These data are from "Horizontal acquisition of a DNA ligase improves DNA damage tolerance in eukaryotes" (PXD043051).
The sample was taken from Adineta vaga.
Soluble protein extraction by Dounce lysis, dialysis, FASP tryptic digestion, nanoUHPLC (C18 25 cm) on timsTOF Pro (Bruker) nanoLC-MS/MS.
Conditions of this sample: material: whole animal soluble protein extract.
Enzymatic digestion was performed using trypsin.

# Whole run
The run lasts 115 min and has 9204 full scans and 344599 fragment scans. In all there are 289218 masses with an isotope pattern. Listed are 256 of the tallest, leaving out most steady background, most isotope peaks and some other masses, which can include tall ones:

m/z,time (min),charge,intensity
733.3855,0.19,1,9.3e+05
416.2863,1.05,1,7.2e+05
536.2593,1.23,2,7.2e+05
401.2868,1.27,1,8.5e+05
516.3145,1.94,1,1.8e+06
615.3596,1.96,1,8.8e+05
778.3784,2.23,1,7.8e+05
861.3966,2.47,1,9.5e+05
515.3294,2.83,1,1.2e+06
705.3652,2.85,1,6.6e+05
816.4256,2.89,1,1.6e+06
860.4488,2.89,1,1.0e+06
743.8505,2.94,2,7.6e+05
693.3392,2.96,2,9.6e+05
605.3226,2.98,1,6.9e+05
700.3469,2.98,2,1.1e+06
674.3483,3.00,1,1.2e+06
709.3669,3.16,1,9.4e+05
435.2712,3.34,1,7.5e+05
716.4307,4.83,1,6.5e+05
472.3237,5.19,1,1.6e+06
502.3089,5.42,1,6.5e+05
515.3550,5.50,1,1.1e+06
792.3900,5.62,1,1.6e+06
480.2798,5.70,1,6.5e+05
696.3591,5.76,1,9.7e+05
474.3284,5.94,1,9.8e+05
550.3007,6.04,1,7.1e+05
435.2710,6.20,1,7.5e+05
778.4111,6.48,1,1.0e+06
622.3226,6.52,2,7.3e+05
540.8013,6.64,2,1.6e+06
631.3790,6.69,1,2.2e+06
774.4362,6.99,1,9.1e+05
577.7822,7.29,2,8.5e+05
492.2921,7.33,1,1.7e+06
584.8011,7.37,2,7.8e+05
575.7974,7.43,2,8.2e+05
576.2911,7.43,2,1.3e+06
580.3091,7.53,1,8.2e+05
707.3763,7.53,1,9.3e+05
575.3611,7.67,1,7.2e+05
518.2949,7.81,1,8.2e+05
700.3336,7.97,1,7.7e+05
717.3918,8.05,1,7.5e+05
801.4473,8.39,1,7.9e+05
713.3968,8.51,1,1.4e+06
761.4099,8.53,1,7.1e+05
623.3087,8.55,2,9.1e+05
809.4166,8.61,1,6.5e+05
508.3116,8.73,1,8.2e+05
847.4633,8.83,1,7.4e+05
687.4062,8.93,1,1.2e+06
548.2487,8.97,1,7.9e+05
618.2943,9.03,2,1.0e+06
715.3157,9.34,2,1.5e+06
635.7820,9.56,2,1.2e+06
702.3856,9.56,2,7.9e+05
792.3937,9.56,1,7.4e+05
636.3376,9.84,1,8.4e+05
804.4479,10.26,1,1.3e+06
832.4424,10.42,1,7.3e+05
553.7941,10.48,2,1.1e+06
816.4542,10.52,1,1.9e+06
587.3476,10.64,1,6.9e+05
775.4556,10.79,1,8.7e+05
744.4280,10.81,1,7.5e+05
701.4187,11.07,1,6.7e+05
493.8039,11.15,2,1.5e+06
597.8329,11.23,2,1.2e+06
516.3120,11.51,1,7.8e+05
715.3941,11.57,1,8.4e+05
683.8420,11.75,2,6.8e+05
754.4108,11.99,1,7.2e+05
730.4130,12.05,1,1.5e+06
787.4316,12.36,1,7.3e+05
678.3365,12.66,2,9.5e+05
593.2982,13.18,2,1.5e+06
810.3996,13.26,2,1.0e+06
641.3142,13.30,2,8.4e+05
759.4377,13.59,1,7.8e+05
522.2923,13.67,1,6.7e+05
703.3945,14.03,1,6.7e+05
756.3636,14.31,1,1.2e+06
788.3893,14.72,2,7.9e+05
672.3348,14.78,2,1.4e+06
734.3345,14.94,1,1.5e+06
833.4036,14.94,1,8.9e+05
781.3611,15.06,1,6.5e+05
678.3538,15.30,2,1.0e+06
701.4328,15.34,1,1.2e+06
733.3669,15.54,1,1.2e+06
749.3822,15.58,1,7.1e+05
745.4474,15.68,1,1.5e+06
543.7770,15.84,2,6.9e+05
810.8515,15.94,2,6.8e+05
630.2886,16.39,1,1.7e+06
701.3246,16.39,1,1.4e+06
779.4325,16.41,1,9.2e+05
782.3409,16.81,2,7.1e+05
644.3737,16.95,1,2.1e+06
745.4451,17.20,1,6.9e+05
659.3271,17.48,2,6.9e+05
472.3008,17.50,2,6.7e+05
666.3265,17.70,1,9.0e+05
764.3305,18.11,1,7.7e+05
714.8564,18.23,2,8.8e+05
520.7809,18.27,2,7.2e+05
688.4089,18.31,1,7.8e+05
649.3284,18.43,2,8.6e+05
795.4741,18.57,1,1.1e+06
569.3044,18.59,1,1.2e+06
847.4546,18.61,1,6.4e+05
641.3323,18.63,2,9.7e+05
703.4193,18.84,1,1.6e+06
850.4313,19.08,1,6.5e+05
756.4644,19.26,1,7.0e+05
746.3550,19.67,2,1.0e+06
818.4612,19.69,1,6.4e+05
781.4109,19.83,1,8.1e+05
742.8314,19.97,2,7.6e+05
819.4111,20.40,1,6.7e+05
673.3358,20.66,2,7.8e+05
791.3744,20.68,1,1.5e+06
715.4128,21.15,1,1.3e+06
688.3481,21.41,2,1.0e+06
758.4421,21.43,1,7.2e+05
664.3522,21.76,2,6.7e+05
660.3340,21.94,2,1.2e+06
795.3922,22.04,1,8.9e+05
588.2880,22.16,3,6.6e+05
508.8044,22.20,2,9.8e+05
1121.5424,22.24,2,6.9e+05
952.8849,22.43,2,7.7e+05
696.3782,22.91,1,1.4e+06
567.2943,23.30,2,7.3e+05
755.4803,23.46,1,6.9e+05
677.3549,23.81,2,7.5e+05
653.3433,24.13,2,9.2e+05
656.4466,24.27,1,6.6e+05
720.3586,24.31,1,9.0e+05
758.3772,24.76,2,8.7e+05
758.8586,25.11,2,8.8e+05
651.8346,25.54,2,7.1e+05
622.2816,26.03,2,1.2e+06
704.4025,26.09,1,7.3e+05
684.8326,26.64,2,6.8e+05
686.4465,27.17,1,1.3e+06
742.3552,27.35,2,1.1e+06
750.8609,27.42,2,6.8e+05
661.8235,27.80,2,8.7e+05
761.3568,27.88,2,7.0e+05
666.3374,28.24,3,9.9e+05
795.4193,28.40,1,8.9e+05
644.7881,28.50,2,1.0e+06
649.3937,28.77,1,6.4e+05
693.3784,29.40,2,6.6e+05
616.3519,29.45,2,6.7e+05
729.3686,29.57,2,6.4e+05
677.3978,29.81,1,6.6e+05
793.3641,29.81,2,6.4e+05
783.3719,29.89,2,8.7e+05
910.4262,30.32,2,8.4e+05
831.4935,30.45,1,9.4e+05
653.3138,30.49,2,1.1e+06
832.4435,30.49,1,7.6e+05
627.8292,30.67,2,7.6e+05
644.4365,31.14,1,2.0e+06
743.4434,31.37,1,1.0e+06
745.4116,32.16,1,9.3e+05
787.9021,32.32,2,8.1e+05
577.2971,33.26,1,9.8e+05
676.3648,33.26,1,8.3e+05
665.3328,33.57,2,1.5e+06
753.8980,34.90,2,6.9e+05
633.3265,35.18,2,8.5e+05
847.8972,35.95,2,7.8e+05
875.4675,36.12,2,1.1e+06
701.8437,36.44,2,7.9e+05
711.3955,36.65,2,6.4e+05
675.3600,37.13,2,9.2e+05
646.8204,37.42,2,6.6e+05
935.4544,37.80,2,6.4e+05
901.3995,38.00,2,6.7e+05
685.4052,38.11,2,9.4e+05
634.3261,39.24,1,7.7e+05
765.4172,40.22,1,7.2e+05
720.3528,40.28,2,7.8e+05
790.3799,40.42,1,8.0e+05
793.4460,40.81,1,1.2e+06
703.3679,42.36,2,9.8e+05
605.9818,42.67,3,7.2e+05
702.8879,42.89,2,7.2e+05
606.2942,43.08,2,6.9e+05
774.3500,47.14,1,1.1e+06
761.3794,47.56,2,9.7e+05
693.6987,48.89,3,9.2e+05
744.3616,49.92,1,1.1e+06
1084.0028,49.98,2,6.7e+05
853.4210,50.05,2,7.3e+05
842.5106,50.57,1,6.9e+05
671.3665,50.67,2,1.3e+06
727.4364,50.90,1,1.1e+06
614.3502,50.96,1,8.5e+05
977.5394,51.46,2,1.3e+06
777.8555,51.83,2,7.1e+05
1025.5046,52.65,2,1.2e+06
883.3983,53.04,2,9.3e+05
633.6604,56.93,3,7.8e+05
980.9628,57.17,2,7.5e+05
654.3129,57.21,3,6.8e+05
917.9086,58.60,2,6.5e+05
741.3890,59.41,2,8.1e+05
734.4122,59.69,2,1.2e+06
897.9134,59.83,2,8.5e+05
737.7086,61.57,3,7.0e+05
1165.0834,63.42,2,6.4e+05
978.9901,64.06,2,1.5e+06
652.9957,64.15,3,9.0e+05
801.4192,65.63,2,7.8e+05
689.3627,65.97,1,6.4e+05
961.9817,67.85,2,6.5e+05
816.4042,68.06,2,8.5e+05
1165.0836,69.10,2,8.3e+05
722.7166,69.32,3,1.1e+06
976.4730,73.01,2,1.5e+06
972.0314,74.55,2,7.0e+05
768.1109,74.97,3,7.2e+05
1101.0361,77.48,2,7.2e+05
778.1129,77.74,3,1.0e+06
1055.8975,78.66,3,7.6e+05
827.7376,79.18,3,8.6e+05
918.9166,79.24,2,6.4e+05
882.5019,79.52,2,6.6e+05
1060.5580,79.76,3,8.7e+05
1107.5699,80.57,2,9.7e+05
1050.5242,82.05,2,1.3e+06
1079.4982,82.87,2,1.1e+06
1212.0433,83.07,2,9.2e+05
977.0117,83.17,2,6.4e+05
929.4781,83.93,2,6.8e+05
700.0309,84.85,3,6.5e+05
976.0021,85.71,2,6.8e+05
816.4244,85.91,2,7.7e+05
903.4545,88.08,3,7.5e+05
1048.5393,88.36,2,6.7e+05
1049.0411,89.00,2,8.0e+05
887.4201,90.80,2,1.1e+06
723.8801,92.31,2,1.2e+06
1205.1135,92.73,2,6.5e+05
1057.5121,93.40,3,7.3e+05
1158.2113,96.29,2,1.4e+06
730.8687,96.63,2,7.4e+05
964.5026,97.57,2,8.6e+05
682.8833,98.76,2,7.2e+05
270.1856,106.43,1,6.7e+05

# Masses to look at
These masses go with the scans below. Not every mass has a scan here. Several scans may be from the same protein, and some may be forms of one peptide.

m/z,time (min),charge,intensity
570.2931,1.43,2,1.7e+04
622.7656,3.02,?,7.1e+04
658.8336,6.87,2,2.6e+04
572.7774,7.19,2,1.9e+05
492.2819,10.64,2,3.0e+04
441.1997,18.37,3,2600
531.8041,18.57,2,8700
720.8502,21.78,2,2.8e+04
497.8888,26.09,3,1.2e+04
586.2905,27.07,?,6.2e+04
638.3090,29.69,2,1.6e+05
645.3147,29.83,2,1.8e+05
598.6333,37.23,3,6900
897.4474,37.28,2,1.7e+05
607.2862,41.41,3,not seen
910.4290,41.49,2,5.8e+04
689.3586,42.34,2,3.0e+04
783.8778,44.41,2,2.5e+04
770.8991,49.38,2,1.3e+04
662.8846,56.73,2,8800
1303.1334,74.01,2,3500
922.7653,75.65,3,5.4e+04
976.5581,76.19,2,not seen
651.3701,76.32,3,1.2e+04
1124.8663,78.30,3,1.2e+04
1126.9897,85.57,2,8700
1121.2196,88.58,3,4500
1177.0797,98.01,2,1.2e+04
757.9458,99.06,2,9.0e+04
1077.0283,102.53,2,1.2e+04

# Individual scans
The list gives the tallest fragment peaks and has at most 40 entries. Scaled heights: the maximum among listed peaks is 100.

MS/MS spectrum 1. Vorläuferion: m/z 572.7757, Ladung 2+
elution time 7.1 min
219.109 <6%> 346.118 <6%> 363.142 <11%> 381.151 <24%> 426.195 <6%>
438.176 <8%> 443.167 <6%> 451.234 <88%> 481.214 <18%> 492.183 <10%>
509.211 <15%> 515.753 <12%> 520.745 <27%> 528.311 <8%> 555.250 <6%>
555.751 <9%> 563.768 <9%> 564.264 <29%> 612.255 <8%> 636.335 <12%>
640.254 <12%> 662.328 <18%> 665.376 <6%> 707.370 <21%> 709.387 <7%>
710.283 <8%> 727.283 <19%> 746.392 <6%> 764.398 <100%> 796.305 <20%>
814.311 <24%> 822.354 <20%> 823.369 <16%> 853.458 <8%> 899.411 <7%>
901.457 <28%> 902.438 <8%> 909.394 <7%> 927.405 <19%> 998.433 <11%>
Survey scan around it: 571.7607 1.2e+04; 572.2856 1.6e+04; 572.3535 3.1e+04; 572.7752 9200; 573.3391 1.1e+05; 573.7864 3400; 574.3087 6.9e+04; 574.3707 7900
Rank 1: NEHGAMSTVAK
Match confidence: 99%
From: VWFA domain-containing protein (EDS130_LOCUS1830, A0A813NWX0, Adineta ricciae)
Annotation: 636.335 y6; 707.370 y7; 764.398 y8; 901.457 y9; 451.234 y9²⁺; 515.753 y10²⁺; 381.151 b3; 438.176 b4; 509.211 b5; 640.254 b6; 727.283 b7; 927.405 b9; 998.433 b10; 746.392 y8-H2O; 363.142 b3-H2O; 492.183 b5-NH3; 909.394 b9-H2O; 481.214 a5; 612.255 a6; 899.411 a9; 563.768 precursor-H2O²⁺; 564.264 precursor-NH3²⁺

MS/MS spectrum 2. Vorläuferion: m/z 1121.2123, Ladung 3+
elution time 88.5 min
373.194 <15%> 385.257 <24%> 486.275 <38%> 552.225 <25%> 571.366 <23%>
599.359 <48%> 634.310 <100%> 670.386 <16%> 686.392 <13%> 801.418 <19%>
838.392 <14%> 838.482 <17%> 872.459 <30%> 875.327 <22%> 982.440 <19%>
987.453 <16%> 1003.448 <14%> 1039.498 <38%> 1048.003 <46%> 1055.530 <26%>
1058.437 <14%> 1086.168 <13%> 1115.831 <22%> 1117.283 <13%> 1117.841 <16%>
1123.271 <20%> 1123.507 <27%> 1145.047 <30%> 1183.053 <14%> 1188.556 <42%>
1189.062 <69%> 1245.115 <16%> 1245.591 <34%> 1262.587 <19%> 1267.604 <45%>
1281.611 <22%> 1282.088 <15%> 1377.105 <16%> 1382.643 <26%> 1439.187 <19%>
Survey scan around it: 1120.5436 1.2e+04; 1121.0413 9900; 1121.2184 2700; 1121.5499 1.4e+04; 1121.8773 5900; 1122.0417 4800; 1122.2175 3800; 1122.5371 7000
Rank 1: IC(cam)VLISDAP(ox)PHGLDTNGDGFPNGC(cam)PAGLDPLR
Match confidence: 25%
From: VWFA domain-containing protein (EDS130_LOCUS1830, A0A813NWX0, Adineta ricciae), if the peptide is right
Annotation: 385.257 y3; 670.386 y6; 838.482 y8; 1055.530 y10; 1189.062 y23²⁺; 1245.591 y24²⁺; 373.194 b3; 486.275 b4; 599.359 b5; 686.392 b6; 801.418 b7; 872.459 b8; 1262.587 b24²⁺; 1039.498 b20-H2O²⁺; 1145.047 b22-H2O²⁺; 571.366 a5

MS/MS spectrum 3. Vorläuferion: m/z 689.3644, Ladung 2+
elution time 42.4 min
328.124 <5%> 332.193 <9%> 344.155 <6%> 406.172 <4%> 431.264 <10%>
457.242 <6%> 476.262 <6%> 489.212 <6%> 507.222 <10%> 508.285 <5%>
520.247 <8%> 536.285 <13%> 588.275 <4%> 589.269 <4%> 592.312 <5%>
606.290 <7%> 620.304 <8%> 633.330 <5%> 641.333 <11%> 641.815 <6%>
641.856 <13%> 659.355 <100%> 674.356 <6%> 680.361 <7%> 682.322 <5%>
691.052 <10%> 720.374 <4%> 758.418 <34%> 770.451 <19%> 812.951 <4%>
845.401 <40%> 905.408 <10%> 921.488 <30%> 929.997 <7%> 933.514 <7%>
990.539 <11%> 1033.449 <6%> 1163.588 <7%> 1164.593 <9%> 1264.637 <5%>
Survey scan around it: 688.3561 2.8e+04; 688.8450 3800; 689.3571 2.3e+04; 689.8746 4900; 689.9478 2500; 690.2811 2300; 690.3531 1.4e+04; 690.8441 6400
Rank 1: ITGGQYVPMVNAK
Match confidence: 99%
From: VWFA domain-containing protein (EDS130_LOCUS1830, A0A813NWX0, Adineta ricciae)
Annotation: 332.193 y3; 431.264 y4; 659.355 y6; 758.418 y7; 921.488 y8; 1163.588 y11; 1264.637 y12; 457.242 b5; 620.304 b6; 592.312 a6; 680.361 precursor-H2O²⁺; 344.155 int. TGGQ; 406.172 int. GGQY; 1164.593 y11 M+1

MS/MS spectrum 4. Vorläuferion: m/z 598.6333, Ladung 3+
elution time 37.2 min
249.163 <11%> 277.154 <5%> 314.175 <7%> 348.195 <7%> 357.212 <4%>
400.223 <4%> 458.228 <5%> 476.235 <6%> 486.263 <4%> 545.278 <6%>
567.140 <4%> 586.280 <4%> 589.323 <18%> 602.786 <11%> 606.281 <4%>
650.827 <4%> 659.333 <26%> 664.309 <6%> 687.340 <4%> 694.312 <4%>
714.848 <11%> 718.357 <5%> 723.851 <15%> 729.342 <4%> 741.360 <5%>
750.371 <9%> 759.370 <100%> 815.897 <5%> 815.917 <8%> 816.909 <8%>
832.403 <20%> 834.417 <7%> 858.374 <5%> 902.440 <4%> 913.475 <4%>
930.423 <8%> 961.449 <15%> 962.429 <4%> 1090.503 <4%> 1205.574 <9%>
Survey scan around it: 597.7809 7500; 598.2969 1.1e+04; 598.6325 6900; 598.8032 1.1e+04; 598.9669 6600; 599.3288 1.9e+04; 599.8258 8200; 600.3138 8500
Rank 1: YIAEIDKENEIEAEK
Match confidence: 75%
Annotation: 476.235 y4; 589.323 y5; 718.357 y6; 832.403 y7; 961.449 y8; 545.278 y9²⁺; 602.786 y10²⁺; 659.333 y11²⁺; 723.851 y12²⁺; 759.370 y13²⁺; 815.917 y14²⁺; 277.154 b2; 348.195 b3; 1205.574 b10; 458.228 y4-H2O; 714.848 y12-H2O²⁺; 750.371 y13-H2O²⁺; 687.340 b6-H2O; 650.827 b11-H2O²⁺; 249.163 a2; 357.212 int. IDK

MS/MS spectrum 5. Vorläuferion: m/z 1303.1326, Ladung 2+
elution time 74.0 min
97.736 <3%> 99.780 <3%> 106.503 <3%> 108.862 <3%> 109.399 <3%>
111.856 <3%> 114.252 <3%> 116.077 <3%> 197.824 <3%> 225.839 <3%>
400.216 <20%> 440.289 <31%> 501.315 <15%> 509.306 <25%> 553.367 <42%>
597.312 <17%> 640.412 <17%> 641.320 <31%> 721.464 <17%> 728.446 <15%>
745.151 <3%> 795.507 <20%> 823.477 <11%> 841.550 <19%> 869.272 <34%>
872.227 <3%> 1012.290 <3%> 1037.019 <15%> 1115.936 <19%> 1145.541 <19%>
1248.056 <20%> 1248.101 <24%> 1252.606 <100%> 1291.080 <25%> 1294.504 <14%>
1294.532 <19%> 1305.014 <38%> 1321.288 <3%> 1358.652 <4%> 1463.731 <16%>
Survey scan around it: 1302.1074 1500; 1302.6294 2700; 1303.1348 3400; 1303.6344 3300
Rank 1: not identified

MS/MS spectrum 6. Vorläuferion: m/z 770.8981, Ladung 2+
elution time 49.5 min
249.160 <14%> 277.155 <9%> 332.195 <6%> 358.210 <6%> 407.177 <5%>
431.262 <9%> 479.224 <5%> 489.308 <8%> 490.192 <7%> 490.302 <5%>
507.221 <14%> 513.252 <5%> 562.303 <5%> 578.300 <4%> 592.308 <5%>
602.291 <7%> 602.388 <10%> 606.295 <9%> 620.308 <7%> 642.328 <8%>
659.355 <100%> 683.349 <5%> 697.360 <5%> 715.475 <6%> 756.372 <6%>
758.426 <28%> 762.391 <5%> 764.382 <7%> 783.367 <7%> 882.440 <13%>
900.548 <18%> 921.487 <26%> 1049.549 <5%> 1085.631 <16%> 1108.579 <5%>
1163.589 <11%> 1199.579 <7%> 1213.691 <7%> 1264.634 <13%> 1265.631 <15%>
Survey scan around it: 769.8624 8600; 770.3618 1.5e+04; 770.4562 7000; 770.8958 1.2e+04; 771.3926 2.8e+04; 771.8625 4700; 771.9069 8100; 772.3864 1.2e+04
Relative to scan 3, the neutral mass is about 163.07 Da heavier. Shared peaks include scan 3's y3, y4, y6, y7, y8, y11 and y12. Moved by the same mass: that scan's b5 to 620.308 (b6 here), b6 to 783.367 (b7 here).
Rank 1: YITGGQYVPMVNAK
Match confidence: 99%
From: VWFA domain-containing protein (EDS130_LOCUS1830, A0A813NWX0, Adineta ricciae)
Annotation: 332.195 y3; 431.262 y4; 562.303 y5; 659.355 y6; 758.426 y7; 921.487 y8; 1049.549 y9; 1163.589 y11; 1264.634 y12; 277.155 b2; 620.308 b6; 783.367 b7; 882.440 b8; 642.328 y6-NH3; 602.291 b6-H2O; 249.160 a2; 592.308 a6; 762.391 precursor-NH3²⁺; 513.252 int. PMVNA; 1265.631 y12 M+1

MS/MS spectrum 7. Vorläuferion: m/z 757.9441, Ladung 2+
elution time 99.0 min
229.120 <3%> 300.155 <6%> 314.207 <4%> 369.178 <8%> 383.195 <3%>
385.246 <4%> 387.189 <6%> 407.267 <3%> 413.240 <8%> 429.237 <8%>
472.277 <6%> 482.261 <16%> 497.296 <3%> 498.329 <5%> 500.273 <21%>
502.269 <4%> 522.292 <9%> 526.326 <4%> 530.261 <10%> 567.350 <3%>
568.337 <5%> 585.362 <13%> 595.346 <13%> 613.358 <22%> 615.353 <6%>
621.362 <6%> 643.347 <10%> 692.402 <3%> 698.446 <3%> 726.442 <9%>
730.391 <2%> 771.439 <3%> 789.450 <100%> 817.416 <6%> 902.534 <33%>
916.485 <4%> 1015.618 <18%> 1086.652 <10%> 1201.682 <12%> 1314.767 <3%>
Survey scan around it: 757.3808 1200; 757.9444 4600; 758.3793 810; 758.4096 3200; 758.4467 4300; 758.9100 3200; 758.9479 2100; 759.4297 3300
Rank 1: SLLDALIPAVDFIK
Match confidence: 99%
From: Triokinase/FMN cyclase (XAT740_LOCUS9909, A0A814C5A5, Adineta ricciae)
Annotation: 407.267 y3; 522.292 y4; 621.362 y5; 692.402 y6; 789.450 y7; 902.534 y8; 1015.618 y9; 1086.652 y10; 1201.682 y11; 1314.767 y12; 314.207 b3; 429.237 b4; 500.273 b5; 613.358 b6; 726.442 b7; 771.439 y7-H2O; 482.261 b5-H2O; 595.346 b6-H2O; 472.277 a5; 585.362 a6; 698.446 a7; 229.120 int. LD; 300.155 int. LDA; 383.195 int. PAVD; 413.240 int. LLDA; 530.261 int. PAVDF; 643.347 int. PAVDFI

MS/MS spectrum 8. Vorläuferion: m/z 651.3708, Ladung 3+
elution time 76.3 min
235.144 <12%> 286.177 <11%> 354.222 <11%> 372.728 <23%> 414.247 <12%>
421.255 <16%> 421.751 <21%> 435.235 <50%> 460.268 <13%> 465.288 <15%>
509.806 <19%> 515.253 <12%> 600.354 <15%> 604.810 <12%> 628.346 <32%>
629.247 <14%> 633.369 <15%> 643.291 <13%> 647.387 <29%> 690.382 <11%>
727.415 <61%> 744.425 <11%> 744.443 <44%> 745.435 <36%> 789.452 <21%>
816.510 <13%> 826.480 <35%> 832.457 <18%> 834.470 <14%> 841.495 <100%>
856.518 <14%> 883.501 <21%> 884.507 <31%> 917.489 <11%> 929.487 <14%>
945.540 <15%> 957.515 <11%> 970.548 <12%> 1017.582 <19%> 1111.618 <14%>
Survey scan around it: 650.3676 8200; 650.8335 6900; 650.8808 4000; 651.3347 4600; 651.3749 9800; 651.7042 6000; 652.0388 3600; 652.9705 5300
Rank 1: HITLYVVGVEPPIVPYR
Match confidence: 99%
From: VWFA domain-containing protein (EDS130_LOCUS1830, A0A813NWX0, Adineta ricciae)
Annotation: 435.235 y3; 647.387 y5; 744.443 y6; 372.728 y6²⁺; 841.495 y7; 421.255 y7²⁺; 970.548 y8; 744.425 y13²⁺; 465.288 b4; 628.346 b5; 727.415 b6; 826.480 b7; 883.501 b8; 1111.618 b10; 600.354 a5

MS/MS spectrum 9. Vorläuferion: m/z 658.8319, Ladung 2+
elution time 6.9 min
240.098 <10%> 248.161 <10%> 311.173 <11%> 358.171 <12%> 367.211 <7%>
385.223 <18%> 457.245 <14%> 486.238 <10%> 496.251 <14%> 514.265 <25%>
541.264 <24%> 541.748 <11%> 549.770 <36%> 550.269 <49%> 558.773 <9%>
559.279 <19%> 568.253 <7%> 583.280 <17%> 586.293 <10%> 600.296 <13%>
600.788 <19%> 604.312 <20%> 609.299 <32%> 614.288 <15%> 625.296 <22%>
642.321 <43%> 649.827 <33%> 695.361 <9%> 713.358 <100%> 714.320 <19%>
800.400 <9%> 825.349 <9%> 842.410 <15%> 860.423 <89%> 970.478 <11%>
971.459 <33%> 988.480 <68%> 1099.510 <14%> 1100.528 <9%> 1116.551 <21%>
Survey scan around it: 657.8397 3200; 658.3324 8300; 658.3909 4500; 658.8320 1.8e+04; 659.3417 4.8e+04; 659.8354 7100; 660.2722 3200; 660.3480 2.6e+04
Rank 1: VTQQFAQEHTK
Match confidence: 99%
From: Arb2 domain-containing protein (JYZ213_LOCUS39497, A0A819RF55, Adineta steineri)
Annotation: 248.161 y2; 385.223 y3; 514.265 y4; 642.321 y5; 713.358 y6; 860.423 y7; 988.480 y8; 1116.551 y9; 558.773 y9²⁺; 609.299 y10²⁺; 457.245 b4; 604.312 b5; 367.211 y3-H2O; 496.251 y4-H2O; 625.296 y5-NH3; 695.361 y6-H2O; 842.410 y7-H2O; 970.478 y8-H2O; 971.459 y8-NH3; 486.238 y8-NH3²⁺; 1099.510 y9-NH3; 549.770 y9-H2O²⁺; 550.269 y9-NH3²⁺; 600.296 y10-H2O²⁺; 600.788 y10-NH3²⁺; 311.173 b3-H2O; 586.293 b5-H2O; 649.827 precursor-H2O²⁺; 358.171 int. TQQ

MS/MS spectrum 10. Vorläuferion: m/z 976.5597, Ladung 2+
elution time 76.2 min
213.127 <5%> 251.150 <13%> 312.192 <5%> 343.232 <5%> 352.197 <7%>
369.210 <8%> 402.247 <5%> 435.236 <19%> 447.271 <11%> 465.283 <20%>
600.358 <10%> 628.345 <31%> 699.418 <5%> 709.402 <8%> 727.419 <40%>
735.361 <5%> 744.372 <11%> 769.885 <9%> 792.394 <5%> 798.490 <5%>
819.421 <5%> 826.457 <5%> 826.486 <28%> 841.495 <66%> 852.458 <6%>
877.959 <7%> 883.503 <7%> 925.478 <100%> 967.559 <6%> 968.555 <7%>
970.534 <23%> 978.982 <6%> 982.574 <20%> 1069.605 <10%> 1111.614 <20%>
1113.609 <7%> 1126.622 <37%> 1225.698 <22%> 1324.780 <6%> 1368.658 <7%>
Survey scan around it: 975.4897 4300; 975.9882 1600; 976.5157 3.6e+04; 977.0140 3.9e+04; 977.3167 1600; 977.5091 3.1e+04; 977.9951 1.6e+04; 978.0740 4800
Same neutral mass as scan 8, in a different charge state and at about the same time. Shared peaks include that scan's b5, b6, b7, b8, b10, y3, y7 and y8.
Rank 1: HITLYVVGVEPPIVPYR
Match confidence: 99%
From: VWFA domain-containing protein (EDS130_LOCUS1830, A0A813NWX0, Adineta ricciae)
Annotation: 435.236 y3; 841.495 y7; 970.534 y8; 1069.605 y9; 1126.622 y10; 1225.698 y11; 1324.780 y12; 251.150 b2; 352.197 b3; 465.283 b4; 628.345 b5; 727.419 b6; 826.486 b7; 883.503 b8; 982.574 b9; 1111.614 b10; 447.271 b4-H2O; 709.402 b6-H2O; 699.418 a6; 798.490 a7; 967.559 precursor-H2O²⁺

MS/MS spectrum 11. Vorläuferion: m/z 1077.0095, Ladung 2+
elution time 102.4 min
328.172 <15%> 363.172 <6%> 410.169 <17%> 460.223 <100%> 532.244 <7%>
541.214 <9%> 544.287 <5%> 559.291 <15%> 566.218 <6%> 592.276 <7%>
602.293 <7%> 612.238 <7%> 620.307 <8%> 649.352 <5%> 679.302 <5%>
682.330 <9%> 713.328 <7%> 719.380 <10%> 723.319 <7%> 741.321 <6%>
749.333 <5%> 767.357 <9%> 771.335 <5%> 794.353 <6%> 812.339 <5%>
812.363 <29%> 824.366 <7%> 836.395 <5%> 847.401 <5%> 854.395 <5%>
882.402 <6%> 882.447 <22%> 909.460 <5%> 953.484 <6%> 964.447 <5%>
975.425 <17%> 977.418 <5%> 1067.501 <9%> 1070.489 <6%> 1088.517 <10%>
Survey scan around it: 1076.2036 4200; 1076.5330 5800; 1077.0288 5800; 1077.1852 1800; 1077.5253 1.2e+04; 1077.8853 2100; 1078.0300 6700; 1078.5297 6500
Rank 1: DFFMSLAYITGGQYVPMVN
Match confidence: 70%
Competing matches: DFFMSIAYITGGQYVPMVN (confidence 30%)
I/L variants: identical fragment masses.
From: VWFA domain-containing protein (EDS130_LOCUS1830, A0A813NWX0, Adineta ricciae)
Annotation (first sequence): 363.172 y3; 460.223 y4; 559.291 y5; 964.447 y9; 410.169 b3; 541.214 b4; 741.321 b6; 812.363 b7; 975.425 b8; 1088.517 b9; 723.319 b6-H2O; 794.353 b7-H2O; 1070.489 b9-H2O; 713.328 a6

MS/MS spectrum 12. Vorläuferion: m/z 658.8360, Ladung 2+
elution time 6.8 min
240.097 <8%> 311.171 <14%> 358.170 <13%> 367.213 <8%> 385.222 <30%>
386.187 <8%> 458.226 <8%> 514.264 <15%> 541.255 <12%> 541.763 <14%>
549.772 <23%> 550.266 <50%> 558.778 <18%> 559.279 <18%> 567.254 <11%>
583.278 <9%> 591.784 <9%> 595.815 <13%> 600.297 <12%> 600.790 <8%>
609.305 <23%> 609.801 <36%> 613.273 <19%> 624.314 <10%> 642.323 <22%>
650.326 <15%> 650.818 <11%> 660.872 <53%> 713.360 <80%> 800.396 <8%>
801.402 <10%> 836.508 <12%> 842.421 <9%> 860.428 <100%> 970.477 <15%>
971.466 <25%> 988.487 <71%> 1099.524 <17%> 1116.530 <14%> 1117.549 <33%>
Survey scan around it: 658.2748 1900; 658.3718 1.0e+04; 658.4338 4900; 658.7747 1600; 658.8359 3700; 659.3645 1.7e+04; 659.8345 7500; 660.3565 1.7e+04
The same precursor as scan 9 and at about the same time. The peaks in common include scan 9's y3, y4, y5, y6, y7, y8, y9²⁺ and y10²⁺.
Rank 1: VTQQFAQEHTK
Match confidence: 99%
From: Arb2 domain-containing protein (JYZ213_LOCUS39497, A0A819RF55, Adineta steineri)
Annotation: 385.222 y3; 514.264 y4; 642.323 y5; 713.360 y6; 860.428 y7; 988.487 y8; 558.778 y9²⁺; 609.305 y10²⁺; 367.213 y3-H2O; 624.314 y5-H2O; 842.421 y7-H2O; 970.477 y8-H2O; 971.466 y8-NH3; 1099.524 y9-NH3; 549.772 y9-H2O²⁺; 550.266 y9-NH3²⁺; 600.297 y10-H2O²⁺; 600.790 y10-NH3²⁺; 311.171 b3-H2O; 650.326 precursor-NH3²⁺; 358.170 int. TQQ; 559.279 y9²⁺ M+1

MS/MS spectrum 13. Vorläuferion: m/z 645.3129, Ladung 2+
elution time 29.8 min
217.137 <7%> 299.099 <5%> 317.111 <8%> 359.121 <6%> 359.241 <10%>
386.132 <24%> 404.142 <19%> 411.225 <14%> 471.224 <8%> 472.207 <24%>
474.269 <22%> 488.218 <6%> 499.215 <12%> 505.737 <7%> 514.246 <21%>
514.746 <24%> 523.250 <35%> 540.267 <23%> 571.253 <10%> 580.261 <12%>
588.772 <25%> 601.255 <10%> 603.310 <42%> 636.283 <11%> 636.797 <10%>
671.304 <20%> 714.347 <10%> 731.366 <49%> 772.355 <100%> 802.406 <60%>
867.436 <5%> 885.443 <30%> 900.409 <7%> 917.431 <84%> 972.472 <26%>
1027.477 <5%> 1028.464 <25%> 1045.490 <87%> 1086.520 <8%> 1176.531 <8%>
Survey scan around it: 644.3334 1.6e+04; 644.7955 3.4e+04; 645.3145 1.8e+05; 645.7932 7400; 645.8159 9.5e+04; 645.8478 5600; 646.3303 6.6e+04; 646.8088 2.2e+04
Rank 1: unassigned

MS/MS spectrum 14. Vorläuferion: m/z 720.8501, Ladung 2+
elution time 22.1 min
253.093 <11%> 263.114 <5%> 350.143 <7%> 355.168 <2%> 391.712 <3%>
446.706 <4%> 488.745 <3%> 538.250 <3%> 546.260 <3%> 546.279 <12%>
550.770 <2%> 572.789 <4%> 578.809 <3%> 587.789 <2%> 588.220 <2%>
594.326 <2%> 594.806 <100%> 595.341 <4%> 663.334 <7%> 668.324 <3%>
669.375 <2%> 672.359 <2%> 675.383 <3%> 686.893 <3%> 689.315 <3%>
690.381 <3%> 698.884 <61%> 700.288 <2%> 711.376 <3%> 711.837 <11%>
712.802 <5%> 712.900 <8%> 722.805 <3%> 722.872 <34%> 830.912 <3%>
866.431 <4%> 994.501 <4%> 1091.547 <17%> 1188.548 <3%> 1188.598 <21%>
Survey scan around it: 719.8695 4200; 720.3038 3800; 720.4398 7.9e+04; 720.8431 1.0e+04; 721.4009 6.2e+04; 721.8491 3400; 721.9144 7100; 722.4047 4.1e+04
Rank 1: DHPPQDQTFVTR
Match confidence: 90%
From: a variant or close relative of VWFA domain-containing protein (EDS130_LOCUS1830, A0A813NWX0, Adineta ricciae)
Annotation: 866.431 y7; 994.501 y8; 1091.547 y9; 546.279 y9²⁺; 1188.598 y10; 594.806 y10²⁺; 663.334 y11²⁺; 253.093 b2; 350.143 b3; 488.745 y8-H2O²⁺; 711.837 precursor-H2O²⁺

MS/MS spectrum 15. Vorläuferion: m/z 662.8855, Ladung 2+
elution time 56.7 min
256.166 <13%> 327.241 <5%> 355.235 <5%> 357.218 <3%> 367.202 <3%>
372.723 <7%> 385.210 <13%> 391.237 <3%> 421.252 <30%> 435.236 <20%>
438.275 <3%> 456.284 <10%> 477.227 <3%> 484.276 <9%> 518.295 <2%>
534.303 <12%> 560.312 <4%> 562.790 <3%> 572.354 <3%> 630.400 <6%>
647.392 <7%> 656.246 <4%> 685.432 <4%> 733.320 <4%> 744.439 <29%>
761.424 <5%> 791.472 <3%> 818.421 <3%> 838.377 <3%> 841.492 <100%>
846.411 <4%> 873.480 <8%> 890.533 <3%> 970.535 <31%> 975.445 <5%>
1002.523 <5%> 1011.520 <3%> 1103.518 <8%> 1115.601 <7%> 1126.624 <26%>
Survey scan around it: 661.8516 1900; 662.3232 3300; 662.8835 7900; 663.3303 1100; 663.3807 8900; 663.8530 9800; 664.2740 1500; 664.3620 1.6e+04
Compared with scan 8, this peptide measures about 627.33 Da lighter. The peaks in common include scan 8's y3, y5, y6, y6²⁺, y7, y7²⁺ and y8. Moved by the same mass: that scan's b8 to 256.166 (b3 here), b10 to 484.276 (b5 here).
Rank 1: VVGVEPPIVPYR
Match confidence: 99%
From: VWFA domain-containing protein (EDS130_LOCUS1830, A0A813NWX0, Adineta ricciae)
Annotation: 435.236 y3; 534.303 y4; 647.392 y5; 744.439 y6; 372.723 y6²⁺; 841.492 y7; 421.252 y7²⁺; 970.535 y8; 1126.624 y10; 256.166 b3; 355.235 b4; 484.276 b5; 791.472 b8; 890.533 b9; 327.241 a4; 456.284 a5; 385.210 int. VGVE

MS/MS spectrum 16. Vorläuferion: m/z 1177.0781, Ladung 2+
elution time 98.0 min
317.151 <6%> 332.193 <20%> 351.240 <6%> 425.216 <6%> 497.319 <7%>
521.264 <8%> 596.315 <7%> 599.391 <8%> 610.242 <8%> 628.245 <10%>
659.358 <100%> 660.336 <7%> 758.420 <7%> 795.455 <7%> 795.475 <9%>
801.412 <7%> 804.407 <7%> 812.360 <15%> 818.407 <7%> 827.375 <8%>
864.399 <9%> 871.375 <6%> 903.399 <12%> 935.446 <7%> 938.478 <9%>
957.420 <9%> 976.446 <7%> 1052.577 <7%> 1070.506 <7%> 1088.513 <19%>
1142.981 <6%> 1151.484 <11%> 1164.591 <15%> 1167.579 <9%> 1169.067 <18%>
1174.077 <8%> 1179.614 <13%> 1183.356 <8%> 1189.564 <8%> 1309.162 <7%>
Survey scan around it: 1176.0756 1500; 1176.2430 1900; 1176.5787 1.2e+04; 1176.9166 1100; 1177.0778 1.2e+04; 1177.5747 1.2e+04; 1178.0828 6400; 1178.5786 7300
Rank 1: DFFMSLAYITGGQYVPMVNAK via the M+1 peak
Match confidence: 60%
Competing matches: DFFMSIAYITGGQYVPMVNAK via the M+1 peak (confidence 25%)
I/L variants: identical fragment masses.
From: VWFA domain-containing protein (EDS130_LOCUS1830, A0A813NWX0, Adineta ricciae)
Annotation (first sequence): 332.193 y3; 659.358 y6; 758.420 y7; 628.245 b5; 812.360 b7; 1088.513 b9; 1189.564 b10; 610.242 b5-H2O; 957.420 b8-H2O; 1070.506 b9-H2O; 1167.579 precursor-H2O²⁺

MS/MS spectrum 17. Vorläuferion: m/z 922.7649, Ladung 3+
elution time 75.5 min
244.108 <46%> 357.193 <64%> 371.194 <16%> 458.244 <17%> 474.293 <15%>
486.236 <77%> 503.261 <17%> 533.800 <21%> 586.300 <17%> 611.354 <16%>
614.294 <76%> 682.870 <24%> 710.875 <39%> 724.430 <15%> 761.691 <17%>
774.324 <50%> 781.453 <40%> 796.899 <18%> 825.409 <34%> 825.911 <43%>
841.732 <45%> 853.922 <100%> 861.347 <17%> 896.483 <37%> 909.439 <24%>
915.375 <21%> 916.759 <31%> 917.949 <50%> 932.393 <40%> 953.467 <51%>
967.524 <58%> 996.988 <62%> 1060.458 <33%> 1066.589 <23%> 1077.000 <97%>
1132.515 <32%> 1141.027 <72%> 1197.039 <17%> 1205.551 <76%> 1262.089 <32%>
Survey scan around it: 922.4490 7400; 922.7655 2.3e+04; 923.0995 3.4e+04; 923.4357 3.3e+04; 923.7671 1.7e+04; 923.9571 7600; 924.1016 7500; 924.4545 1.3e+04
Rank 1: no peptide assigned

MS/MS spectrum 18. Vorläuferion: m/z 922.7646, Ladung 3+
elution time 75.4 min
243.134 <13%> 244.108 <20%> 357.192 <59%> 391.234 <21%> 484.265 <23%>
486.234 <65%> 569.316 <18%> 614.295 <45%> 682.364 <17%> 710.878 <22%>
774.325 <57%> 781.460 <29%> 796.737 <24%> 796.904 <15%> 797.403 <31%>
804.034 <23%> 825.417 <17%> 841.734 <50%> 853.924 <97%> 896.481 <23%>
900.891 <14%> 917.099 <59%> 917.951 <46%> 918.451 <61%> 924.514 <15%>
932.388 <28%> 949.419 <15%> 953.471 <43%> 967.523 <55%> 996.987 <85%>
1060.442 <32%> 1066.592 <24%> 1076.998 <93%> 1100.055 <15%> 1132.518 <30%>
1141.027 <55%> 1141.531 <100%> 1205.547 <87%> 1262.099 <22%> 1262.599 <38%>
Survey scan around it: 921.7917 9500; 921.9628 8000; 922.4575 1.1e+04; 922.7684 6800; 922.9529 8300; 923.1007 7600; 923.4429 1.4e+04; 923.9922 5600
Rank 1: no confident match

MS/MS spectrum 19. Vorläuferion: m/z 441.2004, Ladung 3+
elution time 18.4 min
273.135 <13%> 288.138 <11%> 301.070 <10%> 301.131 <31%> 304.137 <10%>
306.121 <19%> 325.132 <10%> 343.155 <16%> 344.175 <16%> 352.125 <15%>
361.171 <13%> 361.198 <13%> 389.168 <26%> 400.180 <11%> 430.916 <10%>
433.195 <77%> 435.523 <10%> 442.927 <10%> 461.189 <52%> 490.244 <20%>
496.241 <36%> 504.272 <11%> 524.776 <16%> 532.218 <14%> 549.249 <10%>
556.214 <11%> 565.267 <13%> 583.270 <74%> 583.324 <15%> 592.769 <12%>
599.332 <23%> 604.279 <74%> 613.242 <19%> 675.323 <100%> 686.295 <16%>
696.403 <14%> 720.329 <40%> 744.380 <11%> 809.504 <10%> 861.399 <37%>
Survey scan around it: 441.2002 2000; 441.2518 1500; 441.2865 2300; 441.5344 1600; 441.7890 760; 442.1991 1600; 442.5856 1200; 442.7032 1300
Rank 1: HDAHWANEWR
Match confidence: 99%
From: Carboxylic ester hydrolase (EDS130_LOCUS29810, A0A814ZCL5, Adineta ricciae)
Annotation: 361.198 y2; 490.244 y3; 604.279 y4; 675.323 y5; 861.399 y6; 592.769 y9²⁺; 461.189 b4; 344.175 y2-NH3; 306.121 b3-H2O; 433.195 a4; 435.523 precursor-NH3³⁺

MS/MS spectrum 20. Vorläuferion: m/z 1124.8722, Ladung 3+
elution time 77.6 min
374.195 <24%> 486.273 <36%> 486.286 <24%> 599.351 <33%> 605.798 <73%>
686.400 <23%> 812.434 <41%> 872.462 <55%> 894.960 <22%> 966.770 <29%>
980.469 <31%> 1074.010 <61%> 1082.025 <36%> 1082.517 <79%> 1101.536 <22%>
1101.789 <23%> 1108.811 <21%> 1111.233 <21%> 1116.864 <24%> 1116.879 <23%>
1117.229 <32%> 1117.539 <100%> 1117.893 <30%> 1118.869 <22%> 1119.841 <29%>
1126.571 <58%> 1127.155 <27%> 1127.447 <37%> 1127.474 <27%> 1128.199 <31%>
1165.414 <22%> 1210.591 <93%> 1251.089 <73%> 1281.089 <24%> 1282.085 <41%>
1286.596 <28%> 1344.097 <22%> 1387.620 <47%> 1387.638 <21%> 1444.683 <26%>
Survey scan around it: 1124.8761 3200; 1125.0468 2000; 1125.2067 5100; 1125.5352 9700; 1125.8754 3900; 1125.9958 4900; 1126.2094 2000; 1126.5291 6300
Rank 1: IC(cam)VLISDAPPH(cam)GLDANGDGFPNGC(cam)PAGLDPLR
Match confidence: 25%
Competing matches: IC(cam)VLISDAPPHGLD(cam)ANGDGFPNGC(cam)PAGLDPLR (confidence 5%); IC(cam)VLISDAPPHGLDANGD(cam)GFPNGC(cam)PAGLDPLR (confidence 5%)
The doubt is over which residue is modified.
From: a variant or close relative of VWFA domain-containing protein (EDS130_LOCUS1830, A0A813NWX0, Adineta ricciae), if the peptide is right
Annotation (first sequence): 1251.089 y24²⁺; 1286.596 y25²⁺; 1344.097 y26²⁺; 1387.638 y27²⁺; 486.273 b4; 599.351 b5; 686.400 b6; 872.462 b8; 980.469 b19²⁺; 1118.869 precursor-H2O³⁺

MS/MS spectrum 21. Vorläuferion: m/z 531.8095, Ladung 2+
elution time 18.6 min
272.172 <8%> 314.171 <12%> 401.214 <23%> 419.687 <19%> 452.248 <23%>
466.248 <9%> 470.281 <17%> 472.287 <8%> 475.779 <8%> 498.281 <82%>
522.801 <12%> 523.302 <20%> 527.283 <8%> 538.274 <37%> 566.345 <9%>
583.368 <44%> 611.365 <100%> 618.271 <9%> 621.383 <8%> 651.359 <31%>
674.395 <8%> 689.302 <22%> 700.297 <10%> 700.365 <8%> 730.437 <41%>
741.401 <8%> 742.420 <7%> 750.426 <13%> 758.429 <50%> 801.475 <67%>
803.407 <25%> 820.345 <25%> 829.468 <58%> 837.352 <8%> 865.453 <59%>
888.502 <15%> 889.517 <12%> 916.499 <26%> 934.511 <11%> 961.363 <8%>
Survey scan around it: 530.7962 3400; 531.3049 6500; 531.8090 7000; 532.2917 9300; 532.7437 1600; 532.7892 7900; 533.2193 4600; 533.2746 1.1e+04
Rank 1: RINNIFASK
Match confidence: 98%
From: VWFA domain-containing protein (EDS130_LOCUS1830, A0A813NWX0, Adineta ricciae)
Annotation: 452.248 y4; 498.281 b4; 611.365 b5; 758.429 b6; 829.468 b7; 916.499 b8; 888.502 y8-H2O; 741.401 b6-NH3; 470.281 a4; 583.368 a5; 730.437 a6; 801.475 a7; 522.801 precursor-H2O²⁺; 523.302 precursor-NH3²⁺

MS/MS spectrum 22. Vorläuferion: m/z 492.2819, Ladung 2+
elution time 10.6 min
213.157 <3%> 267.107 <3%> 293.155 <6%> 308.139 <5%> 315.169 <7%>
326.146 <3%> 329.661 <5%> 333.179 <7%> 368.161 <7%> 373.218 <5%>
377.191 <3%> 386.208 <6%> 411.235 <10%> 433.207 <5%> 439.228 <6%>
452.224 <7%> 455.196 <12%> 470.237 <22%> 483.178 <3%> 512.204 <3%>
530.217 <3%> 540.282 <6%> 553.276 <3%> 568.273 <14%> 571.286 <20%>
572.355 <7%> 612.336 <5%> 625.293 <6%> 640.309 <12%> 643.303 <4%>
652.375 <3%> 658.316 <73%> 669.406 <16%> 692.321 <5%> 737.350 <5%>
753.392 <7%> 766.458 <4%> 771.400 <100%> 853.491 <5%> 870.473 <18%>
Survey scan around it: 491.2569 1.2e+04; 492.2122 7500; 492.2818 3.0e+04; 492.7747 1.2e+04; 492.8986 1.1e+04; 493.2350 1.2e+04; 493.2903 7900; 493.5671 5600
Rank 1: no peptide assigned

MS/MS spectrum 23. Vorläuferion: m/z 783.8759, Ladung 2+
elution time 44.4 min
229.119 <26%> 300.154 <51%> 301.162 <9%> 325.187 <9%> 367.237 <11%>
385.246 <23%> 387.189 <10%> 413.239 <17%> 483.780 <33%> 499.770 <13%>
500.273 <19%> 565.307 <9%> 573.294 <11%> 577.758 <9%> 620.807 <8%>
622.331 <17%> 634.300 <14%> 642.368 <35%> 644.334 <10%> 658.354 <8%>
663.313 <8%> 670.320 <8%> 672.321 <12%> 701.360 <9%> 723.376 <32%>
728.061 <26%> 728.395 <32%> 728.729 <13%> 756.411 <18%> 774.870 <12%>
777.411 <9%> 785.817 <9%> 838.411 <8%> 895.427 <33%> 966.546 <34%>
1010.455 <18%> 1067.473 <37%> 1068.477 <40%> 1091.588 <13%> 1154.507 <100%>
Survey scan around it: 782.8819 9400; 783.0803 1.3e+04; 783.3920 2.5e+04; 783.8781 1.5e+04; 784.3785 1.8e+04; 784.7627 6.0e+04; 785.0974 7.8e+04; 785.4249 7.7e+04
Rank 1: unknown

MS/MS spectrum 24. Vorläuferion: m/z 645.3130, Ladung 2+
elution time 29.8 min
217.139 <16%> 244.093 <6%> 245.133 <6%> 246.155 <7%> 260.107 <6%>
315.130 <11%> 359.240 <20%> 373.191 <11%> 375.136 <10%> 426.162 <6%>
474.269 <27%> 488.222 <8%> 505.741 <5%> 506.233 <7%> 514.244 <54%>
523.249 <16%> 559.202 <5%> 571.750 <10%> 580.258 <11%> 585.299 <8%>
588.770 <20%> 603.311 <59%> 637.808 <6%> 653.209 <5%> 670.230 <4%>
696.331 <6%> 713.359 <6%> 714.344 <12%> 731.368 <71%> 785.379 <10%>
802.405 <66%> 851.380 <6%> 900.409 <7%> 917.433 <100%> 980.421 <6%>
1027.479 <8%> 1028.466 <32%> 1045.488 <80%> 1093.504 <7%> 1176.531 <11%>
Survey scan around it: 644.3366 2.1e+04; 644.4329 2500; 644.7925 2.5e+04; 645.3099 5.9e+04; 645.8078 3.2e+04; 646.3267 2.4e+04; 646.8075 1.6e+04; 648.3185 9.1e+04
Rank 1: unknown

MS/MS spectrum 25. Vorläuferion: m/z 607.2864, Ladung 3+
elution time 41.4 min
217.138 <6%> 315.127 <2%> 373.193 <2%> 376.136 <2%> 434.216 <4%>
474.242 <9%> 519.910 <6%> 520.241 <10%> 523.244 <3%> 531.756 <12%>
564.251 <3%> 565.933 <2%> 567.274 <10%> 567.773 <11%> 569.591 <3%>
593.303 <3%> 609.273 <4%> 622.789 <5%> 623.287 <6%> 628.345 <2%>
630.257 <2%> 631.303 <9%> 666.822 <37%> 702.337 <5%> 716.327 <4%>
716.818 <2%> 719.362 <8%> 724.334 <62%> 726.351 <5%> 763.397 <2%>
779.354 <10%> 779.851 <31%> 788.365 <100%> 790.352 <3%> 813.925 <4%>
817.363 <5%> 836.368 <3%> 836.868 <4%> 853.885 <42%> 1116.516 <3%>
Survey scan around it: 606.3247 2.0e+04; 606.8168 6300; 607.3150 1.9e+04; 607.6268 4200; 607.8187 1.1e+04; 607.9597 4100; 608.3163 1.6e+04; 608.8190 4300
Rank 1: LMQDAQADIDREMQR
Match confidence: 99%
From: VWFA domain-containing protein (EDS130_LOCUS1830, A0A813NWX0, Adineta ricciae)
Annotation: 434.216 y3; 719.362 y5; 474.242 y7²⁺; 531.756 y8²⁺; 567.274 y9²⁺; 631.303 y10²⁺; 666.822 y11²⁺; 724.334 y12²⁺; 788.365 y13²⁺; 853.885 y14²⁺; 569.591 y14³⁺; 373.193 b3; 702.337 y5-NH3; 817.363 y6-NH3; 523.244 y8-NH3²⁺; 1116.516 y9-NH3; 622.789 y10-NH3²⁺; 779.354 y13-H2O²⁺; 779.851 y13-NH3²⁺; 217.138 a2; 567.773 y9²⁺ M+1; 623.287 y10-NH3²⁺ M+1

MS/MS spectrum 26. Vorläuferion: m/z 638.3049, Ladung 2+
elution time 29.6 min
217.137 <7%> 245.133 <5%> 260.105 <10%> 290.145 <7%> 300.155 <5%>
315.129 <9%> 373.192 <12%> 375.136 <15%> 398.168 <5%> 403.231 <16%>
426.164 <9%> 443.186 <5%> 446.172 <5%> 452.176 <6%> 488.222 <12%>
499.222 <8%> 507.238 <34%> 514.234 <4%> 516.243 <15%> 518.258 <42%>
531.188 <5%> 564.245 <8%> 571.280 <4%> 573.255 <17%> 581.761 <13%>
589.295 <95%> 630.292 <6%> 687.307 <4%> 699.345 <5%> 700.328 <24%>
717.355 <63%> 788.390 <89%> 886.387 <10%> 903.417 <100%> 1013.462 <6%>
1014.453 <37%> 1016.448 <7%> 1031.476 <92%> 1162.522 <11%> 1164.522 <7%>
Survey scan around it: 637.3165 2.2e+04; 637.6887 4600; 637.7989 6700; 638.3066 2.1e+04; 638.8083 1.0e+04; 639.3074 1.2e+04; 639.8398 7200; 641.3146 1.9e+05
Against scan 25, this peptide measures about 544.24 Da lighter. The peaks in common include scan 25's b3. Moved by the same mass, divided by the ion's charge: scan 25's y13²⁺ to 516.243 (y9²⁺ here), y14²⁺ to 581.761 (y10²⁺ here).
Rank 1: LMQDAQADIDR
Match confidence: 99%
From: VWFA domain-containing protein (EDS130_LOCUS1830, A0A813NWX0, Adineta ricciae)
Annotation: 290.145 y2; 403.231 y3; 518.258 y4; 589.295 y5; 717.355 y6; 788.390 y7; 903.417 y8; 1031.476 y9; 516.243 y9²⁺; 1162.522 y10; 581.761 y10²⁺; 245.133 b2; 373.192 b3; 488.222 b4; 687.307 b6; 571.280 y5-H2O; 699.345 y6-H2O; 700.328 y6-NH3; 886.387 y8-NH3; 1013.462 y9-H2O; 1014.453 y9-NH3; 507.238 y9-H2O²⁺; 573.255 y10-NH3²⁺; 217.137 a2; 260.105 int. MQ; 300.155 int. ADI; 315.129 int. QDA; 375.136 int. MQD; 443.186 int. QDAQ; 446.172 int. MQDA

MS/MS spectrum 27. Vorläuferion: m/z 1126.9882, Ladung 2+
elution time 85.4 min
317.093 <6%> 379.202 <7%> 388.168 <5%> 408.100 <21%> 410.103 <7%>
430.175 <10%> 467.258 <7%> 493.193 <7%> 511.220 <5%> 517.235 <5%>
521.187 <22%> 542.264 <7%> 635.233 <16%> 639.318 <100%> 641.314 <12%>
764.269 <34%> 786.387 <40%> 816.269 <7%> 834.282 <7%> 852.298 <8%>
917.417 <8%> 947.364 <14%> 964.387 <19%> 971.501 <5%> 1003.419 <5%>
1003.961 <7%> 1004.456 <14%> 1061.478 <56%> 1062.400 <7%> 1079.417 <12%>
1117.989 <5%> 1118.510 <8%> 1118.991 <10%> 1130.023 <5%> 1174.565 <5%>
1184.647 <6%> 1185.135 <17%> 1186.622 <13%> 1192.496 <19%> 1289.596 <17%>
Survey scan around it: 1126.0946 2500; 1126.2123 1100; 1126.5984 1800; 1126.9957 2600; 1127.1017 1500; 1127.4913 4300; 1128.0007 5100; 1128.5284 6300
Rank 1: SC(cam)C(cam)INESLDIGTM(ox)FPYMAK
Match confidence: 65%
Competing matches: SC(cam)C(cam)INESLDIGTMFPYM(ox)AK (confidence 25%)
The doubt is over which residue is modified.
From: Arb2 domain-containing protein (JYZ213_LOCUS39497, A0A819RF55, Adineta steineri)
Annotation (first sequence): 1004.456 y8; 1061.478 y9; 1174.565 y10; 1289.596 y11; 408.100 b3; 521.187 b4; 635.233 b5; 764.269 b6; 964.387 b8; 1079.417 b9; 1192.496 b10; 834.282 b7-NH3; 947.364 b8-NH3; 1062.400 b9-NH3; 493.193 a4; 1117.989 precursor-H2O²⁺; 388.168 int. C(cam)IN

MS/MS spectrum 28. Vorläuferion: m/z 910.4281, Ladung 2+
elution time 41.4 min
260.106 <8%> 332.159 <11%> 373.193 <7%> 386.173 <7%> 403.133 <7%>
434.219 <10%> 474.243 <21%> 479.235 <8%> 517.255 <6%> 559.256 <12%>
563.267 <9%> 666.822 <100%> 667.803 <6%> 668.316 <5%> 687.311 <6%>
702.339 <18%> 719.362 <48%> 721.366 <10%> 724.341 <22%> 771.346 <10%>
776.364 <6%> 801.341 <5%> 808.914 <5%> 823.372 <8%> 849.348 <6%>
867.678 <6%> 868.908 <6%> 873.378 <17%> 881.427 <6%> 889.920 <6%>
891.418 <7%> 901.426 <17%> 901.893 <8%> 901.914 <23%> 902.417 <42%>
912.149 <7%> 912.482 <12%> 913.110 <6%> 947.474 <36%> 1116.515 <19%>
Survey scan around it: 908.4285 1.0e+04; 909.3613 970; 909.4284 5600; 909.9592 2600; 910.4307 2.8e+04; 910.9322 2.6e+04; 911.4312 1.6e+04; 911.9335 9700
The same neutral mass as scan 25, at another charge and at about the same time. Recurring here: that scan's b3, y3, y5, y7²⁺, y11²⁺ and y12²⁺.
Rank 1: LMQDAQADIDREMQR
Match confidence: 99%
From: VWFA domain-containing protein (EDS130_LOCUS1830, A0A813NWX0, Adineta ricciae)
Annotation: 434.219 y3; 563.267 y4; 719.362 y5; 947.474 y7; 474.243 y7²⁺; 666.822 y11²⁺; 724.341 y12²⁺; 373.193 b3; 559.256 b5; 687.311 b6; 873.378 b8; 823.372 b14²⁺; 702.339 y5-NH3; 1116.515 y9-NH3; 901.426 precursor-H2O²⁺; 901.914 precursor-NH3²⁺; 260.106 int. MQ; 902.417 precursor-NH3²⁺ M+1

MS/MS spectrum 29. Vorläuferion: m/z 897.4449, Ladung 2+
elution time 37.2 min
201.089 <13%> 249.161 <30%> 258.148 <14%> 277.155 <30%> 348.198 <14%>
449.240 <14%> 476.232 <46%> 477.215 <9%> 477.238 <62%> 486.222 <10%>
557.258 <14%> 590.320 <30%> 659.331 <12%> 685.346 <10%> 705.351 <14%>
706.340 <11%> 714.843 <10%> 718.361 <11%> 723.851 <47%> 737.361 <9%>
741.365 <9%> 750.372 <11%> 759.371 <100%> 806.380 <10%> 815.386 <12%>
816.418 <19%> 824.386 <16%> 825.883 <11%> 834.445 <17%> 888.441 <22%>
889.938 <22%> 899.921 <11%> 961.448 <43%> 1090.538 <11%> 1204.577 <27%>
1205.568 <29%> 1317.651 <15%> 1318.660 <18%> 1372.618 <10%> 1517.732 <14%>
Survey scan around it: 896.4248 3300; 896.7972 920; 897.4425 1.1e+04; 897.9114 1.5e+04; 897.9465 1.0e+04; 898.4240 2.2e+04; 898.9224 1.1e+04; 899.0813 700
Rank 1: YIAEIDKENEIEAEK
Match confidence: 75%
Annotation: 476.232 y4; 718.361 y6; 961.448 y8; 1204.577 y10; 1317.651 y11; 659.331 y11²⁺; 723.851 y12²⁺; 1517.732 y13; 759.371 y13²⁺; 277.155 b2; 348.198 b3; 477.238 b4; 590.320 b5; 705.351 b6; 1205.568 b10; 1318.660 b11; 824.386 b14²⁺; 258.148 y2-H2O; 815.386 y7-NH3; 714.843 y12-H2O²⁺; 750.372 y13-H2O²⁺; 816.418 b7-NH3; 249.161 a2; 449.240 a4; 888.441 precursor-H2O²⁺; 201.089 int. AE; 486.222 int. ENEI

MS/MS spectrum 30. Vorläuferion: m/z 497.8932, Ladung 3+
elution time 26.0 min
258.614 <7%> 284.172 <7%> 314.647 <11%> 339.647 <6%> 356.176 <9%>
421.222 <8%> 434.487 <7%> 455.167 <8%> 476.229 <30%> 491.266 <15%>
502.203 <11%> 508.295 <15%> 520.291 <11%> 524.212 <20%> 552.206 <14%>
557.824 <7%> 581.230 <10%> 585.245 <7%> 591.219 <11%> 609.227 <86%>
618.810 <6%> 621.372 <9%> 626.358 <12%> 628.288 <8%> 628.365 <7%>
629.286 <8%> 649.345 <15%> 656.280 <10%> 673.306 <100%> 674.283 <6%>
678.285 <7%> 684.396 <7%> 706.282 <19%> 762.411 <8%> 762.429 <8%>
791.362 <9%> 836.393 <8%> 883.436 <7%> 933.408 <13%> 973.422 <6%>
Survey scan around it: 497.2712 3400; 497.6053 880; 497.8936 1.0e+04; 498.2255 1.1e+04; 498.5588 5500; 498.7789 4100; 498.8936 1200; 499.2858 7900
Rank 1: none found

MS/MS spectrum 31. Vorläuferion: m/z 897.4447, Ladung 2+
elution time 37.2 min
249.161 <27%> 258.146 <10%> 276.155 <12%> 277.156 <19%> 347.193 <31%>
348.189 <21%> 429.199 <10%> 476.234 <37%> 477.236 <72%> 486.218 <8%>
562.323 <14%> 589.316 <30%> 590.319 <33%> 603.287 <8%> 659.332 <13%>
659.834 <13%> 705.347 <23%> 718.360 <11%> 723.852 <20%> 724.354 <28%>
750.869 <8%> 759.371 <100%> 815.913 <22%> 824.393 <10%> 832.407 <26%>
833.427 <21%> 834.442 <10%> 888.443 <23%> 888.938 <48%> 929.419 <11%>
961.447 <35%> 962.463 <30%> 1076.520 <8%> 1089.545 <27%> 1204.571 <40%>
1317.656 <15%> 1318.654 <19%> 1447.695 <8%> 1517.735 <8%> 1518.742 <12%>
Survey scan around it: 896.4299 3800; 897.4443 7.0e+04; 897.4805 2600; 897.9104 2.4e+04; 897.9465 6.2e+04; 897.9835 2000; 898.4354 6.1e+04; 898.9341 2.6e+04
Rank 1: YIAEIDKENEIEAEK
Match confidence: 75%
Annotation: 276.155 y2; 347.193 y3; 476.234 y4; 589.316 y5; 718.360 y6; 832.407 y7; 961.447 y8; 1089.545 y9; 1204.571 y10; 1317.656 y11; 659.332 y11²⁺; 723.852 y12²⁺; 1517.735 y13; 759.371 y13²⁺; 815.913 y14²⁺; 277.156 b2; 348.189 b3; 477.236 b4; 590.319 b5; 705.347 b6; 1076.520 b9; 603.287 b10²⁺; 1318.654 b11; 659.834 b11²⁺; 1447.695 b12; 724.354 b12²⁺; 1518.742 b13; 824.393 b14²⁺; 258.146 y2-H2O; 750.869 b13-H2O²⁺; 249.161 a2; 562.323 a5; 888.443 precursor-H2O²⁺; 888.938 precursor-NH3²⁺; 429.199 int. AEID; 486.218 int. ENEI

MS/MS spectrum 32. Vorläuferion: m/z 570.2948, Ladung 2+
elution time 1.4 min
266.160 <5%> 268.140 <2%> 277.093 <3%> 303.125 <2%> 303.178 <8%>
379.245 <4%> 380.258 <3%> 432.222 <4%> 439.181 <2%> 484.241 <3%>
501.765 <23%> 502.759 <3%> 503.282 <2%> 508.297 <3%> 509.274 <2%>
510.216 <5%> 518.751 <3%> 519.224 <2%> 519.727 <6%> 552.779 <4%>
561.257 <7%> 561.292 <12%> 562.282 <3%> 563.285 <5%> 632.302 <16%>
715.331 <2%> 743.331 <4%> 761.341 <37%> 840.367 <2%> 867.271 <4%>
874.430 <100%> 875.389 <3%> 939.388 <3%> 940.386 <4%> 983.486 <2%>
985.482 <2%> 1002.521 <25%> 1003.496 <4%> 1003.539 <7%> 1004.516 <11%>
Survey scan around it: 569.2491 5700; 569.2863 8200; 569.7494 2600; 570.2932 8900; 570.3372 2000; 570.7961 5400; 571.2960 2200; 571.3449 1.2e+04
Rank 1: HKLEAEEQR
Match confidence: 99%
From: Arb2 domain-containing protein (JYZ213_LOCUS39497, A0A819RF55, Adineta steineri)
Annotation: 303.178 y2; 432.222 y3; 561.257 y4; 632.302 y5; 761.341 y6; 874.430 y7; 1002.521 y8; 501.765 y8²⁺; 266.160 b2; 379.245 b3; 508.297 b4; 743.331 y6-H2O; 985.482 y8-NH3; 561.292 precursor-H2O²⁺

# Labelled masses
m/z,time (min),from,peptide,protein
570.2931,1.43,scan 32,HKLEAEEQR,Arb2 domain-containing protein (A0A819RF55)
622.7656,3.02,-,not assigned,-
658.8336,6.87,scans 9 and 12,VTQQFAQEHTK,Arb2 domain-containing protein (A0A819RF55)
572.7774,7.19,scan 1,NEHGAMSTVAK,VWFA domain-containing protein (A0A813NWX0)
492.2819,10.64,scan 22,not assigned,-
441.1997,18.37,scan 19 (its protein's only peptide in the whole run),HDAHWANEWR,Carboxylic ester hydrolase (A0A814ZCL5) (rests on one peptide)
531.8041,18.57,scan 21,RINNIFASK,VWFA domain-containing protein (A0A813NWX0)
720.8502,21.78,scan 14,DHPPQDQTFVTR,a variant or close relative of VWFA domain-containing protein (A0A813NWX0)
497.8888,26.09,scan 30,not assigned,-
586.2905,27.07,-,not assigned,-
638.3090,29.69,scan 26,LMQDAQADIDR,VWFA domain-containing protein (A0A813NWX0)
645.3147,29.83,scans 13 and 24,not assigned,-
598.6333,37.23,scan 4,YIAEIDKENEIEAEK (uncertain),-
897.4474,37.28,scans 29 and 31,YIAEIDKENEIEAEK (uncertain),-
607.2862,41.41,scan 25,LMQDAQADIDREMQR,VWFA domain-containing protein (A0A813NWX0)
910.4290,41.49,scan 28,LMQDAQADIDREMQR,VWFA domain-containing protein (A0A813NWX0)
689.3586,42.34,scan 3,ITGGQYVPMVNAK,VWFA domain-containing protein (A0A813NWX0)
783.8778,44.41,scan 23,not assigned,-
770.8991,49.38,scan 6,YITGGQYVPMVNAK,VWFA domain-containing protein (A0A813NWX0)
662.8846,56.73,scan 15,VVGVEPPIVPYR,VWFA domain-containing protein (A0A813NWX0)
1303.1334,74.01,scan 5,not assigned,-
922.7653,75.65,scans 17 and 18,not assigned,-
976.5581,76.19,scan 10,HITLYVVGVEPPIVPYR,VWFA domain-containing protein (A0A813NWX0)
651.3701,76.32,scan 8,HITLYVVGVEPPIVPYR,VWFA domain-containing protein (A0A813NWX0)
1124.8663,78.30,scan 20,IC(cam)VLISDAPPH(cam)GLDANGDGFPNGC(cam)PAGLDPLR (only a guess),"a variant or close relative of VWFA domain-containing protein (A0A813NWX0), if the peptide is right"
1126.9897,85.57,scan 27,SC(cam)C(cam)INESLDIGTM(ox)FPYMAK (site uncertain),Arb2 domain-containing protein (A0A819RF55)
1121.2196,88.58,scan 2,IC(cam)VLISDAP(ox)PHGLDTNGDGFPNGC(cam)PAGLDPLR (only a guess),"VWFA domain-containing protein (A0A813NWX0), if the peptide is right"
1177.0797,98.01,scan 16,DFFMSLAYITGGQYVPMVNAK via the M+1 peak (I or L uncertain),VWFA domain-containing protein (A0A813NWX0)
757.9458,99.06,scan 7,SLLDALIPAVDFIK,Triokinase/FMN cyclase (A0A814C5A5)
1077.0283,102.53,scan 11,DFFMSLAYITGGQYVPMVN (I or L uncertain),VWFA domain-containing protein (A0A813NWX0)

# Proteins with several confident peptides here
- Scans 1, 3, 6, 8, 10, 11, 14, 15, 16, 21, 25, 26 and 28: 11 peptides of VWFA domain-containing protein (EDS130_LOCUS1830, A0A813NWX0, Adineta ricciae) or of its close relatives. Scans 2 and 20 may belong here too.
- Scans 9, 12, 27 and 32: 3 peptides of Arb2 domain-containing protein (JYZ213_LOCUS39497, A0A819RF55, Adineta steineri). These scans cover residues 200-218, 469-477 and 560-570 of its 650 residues.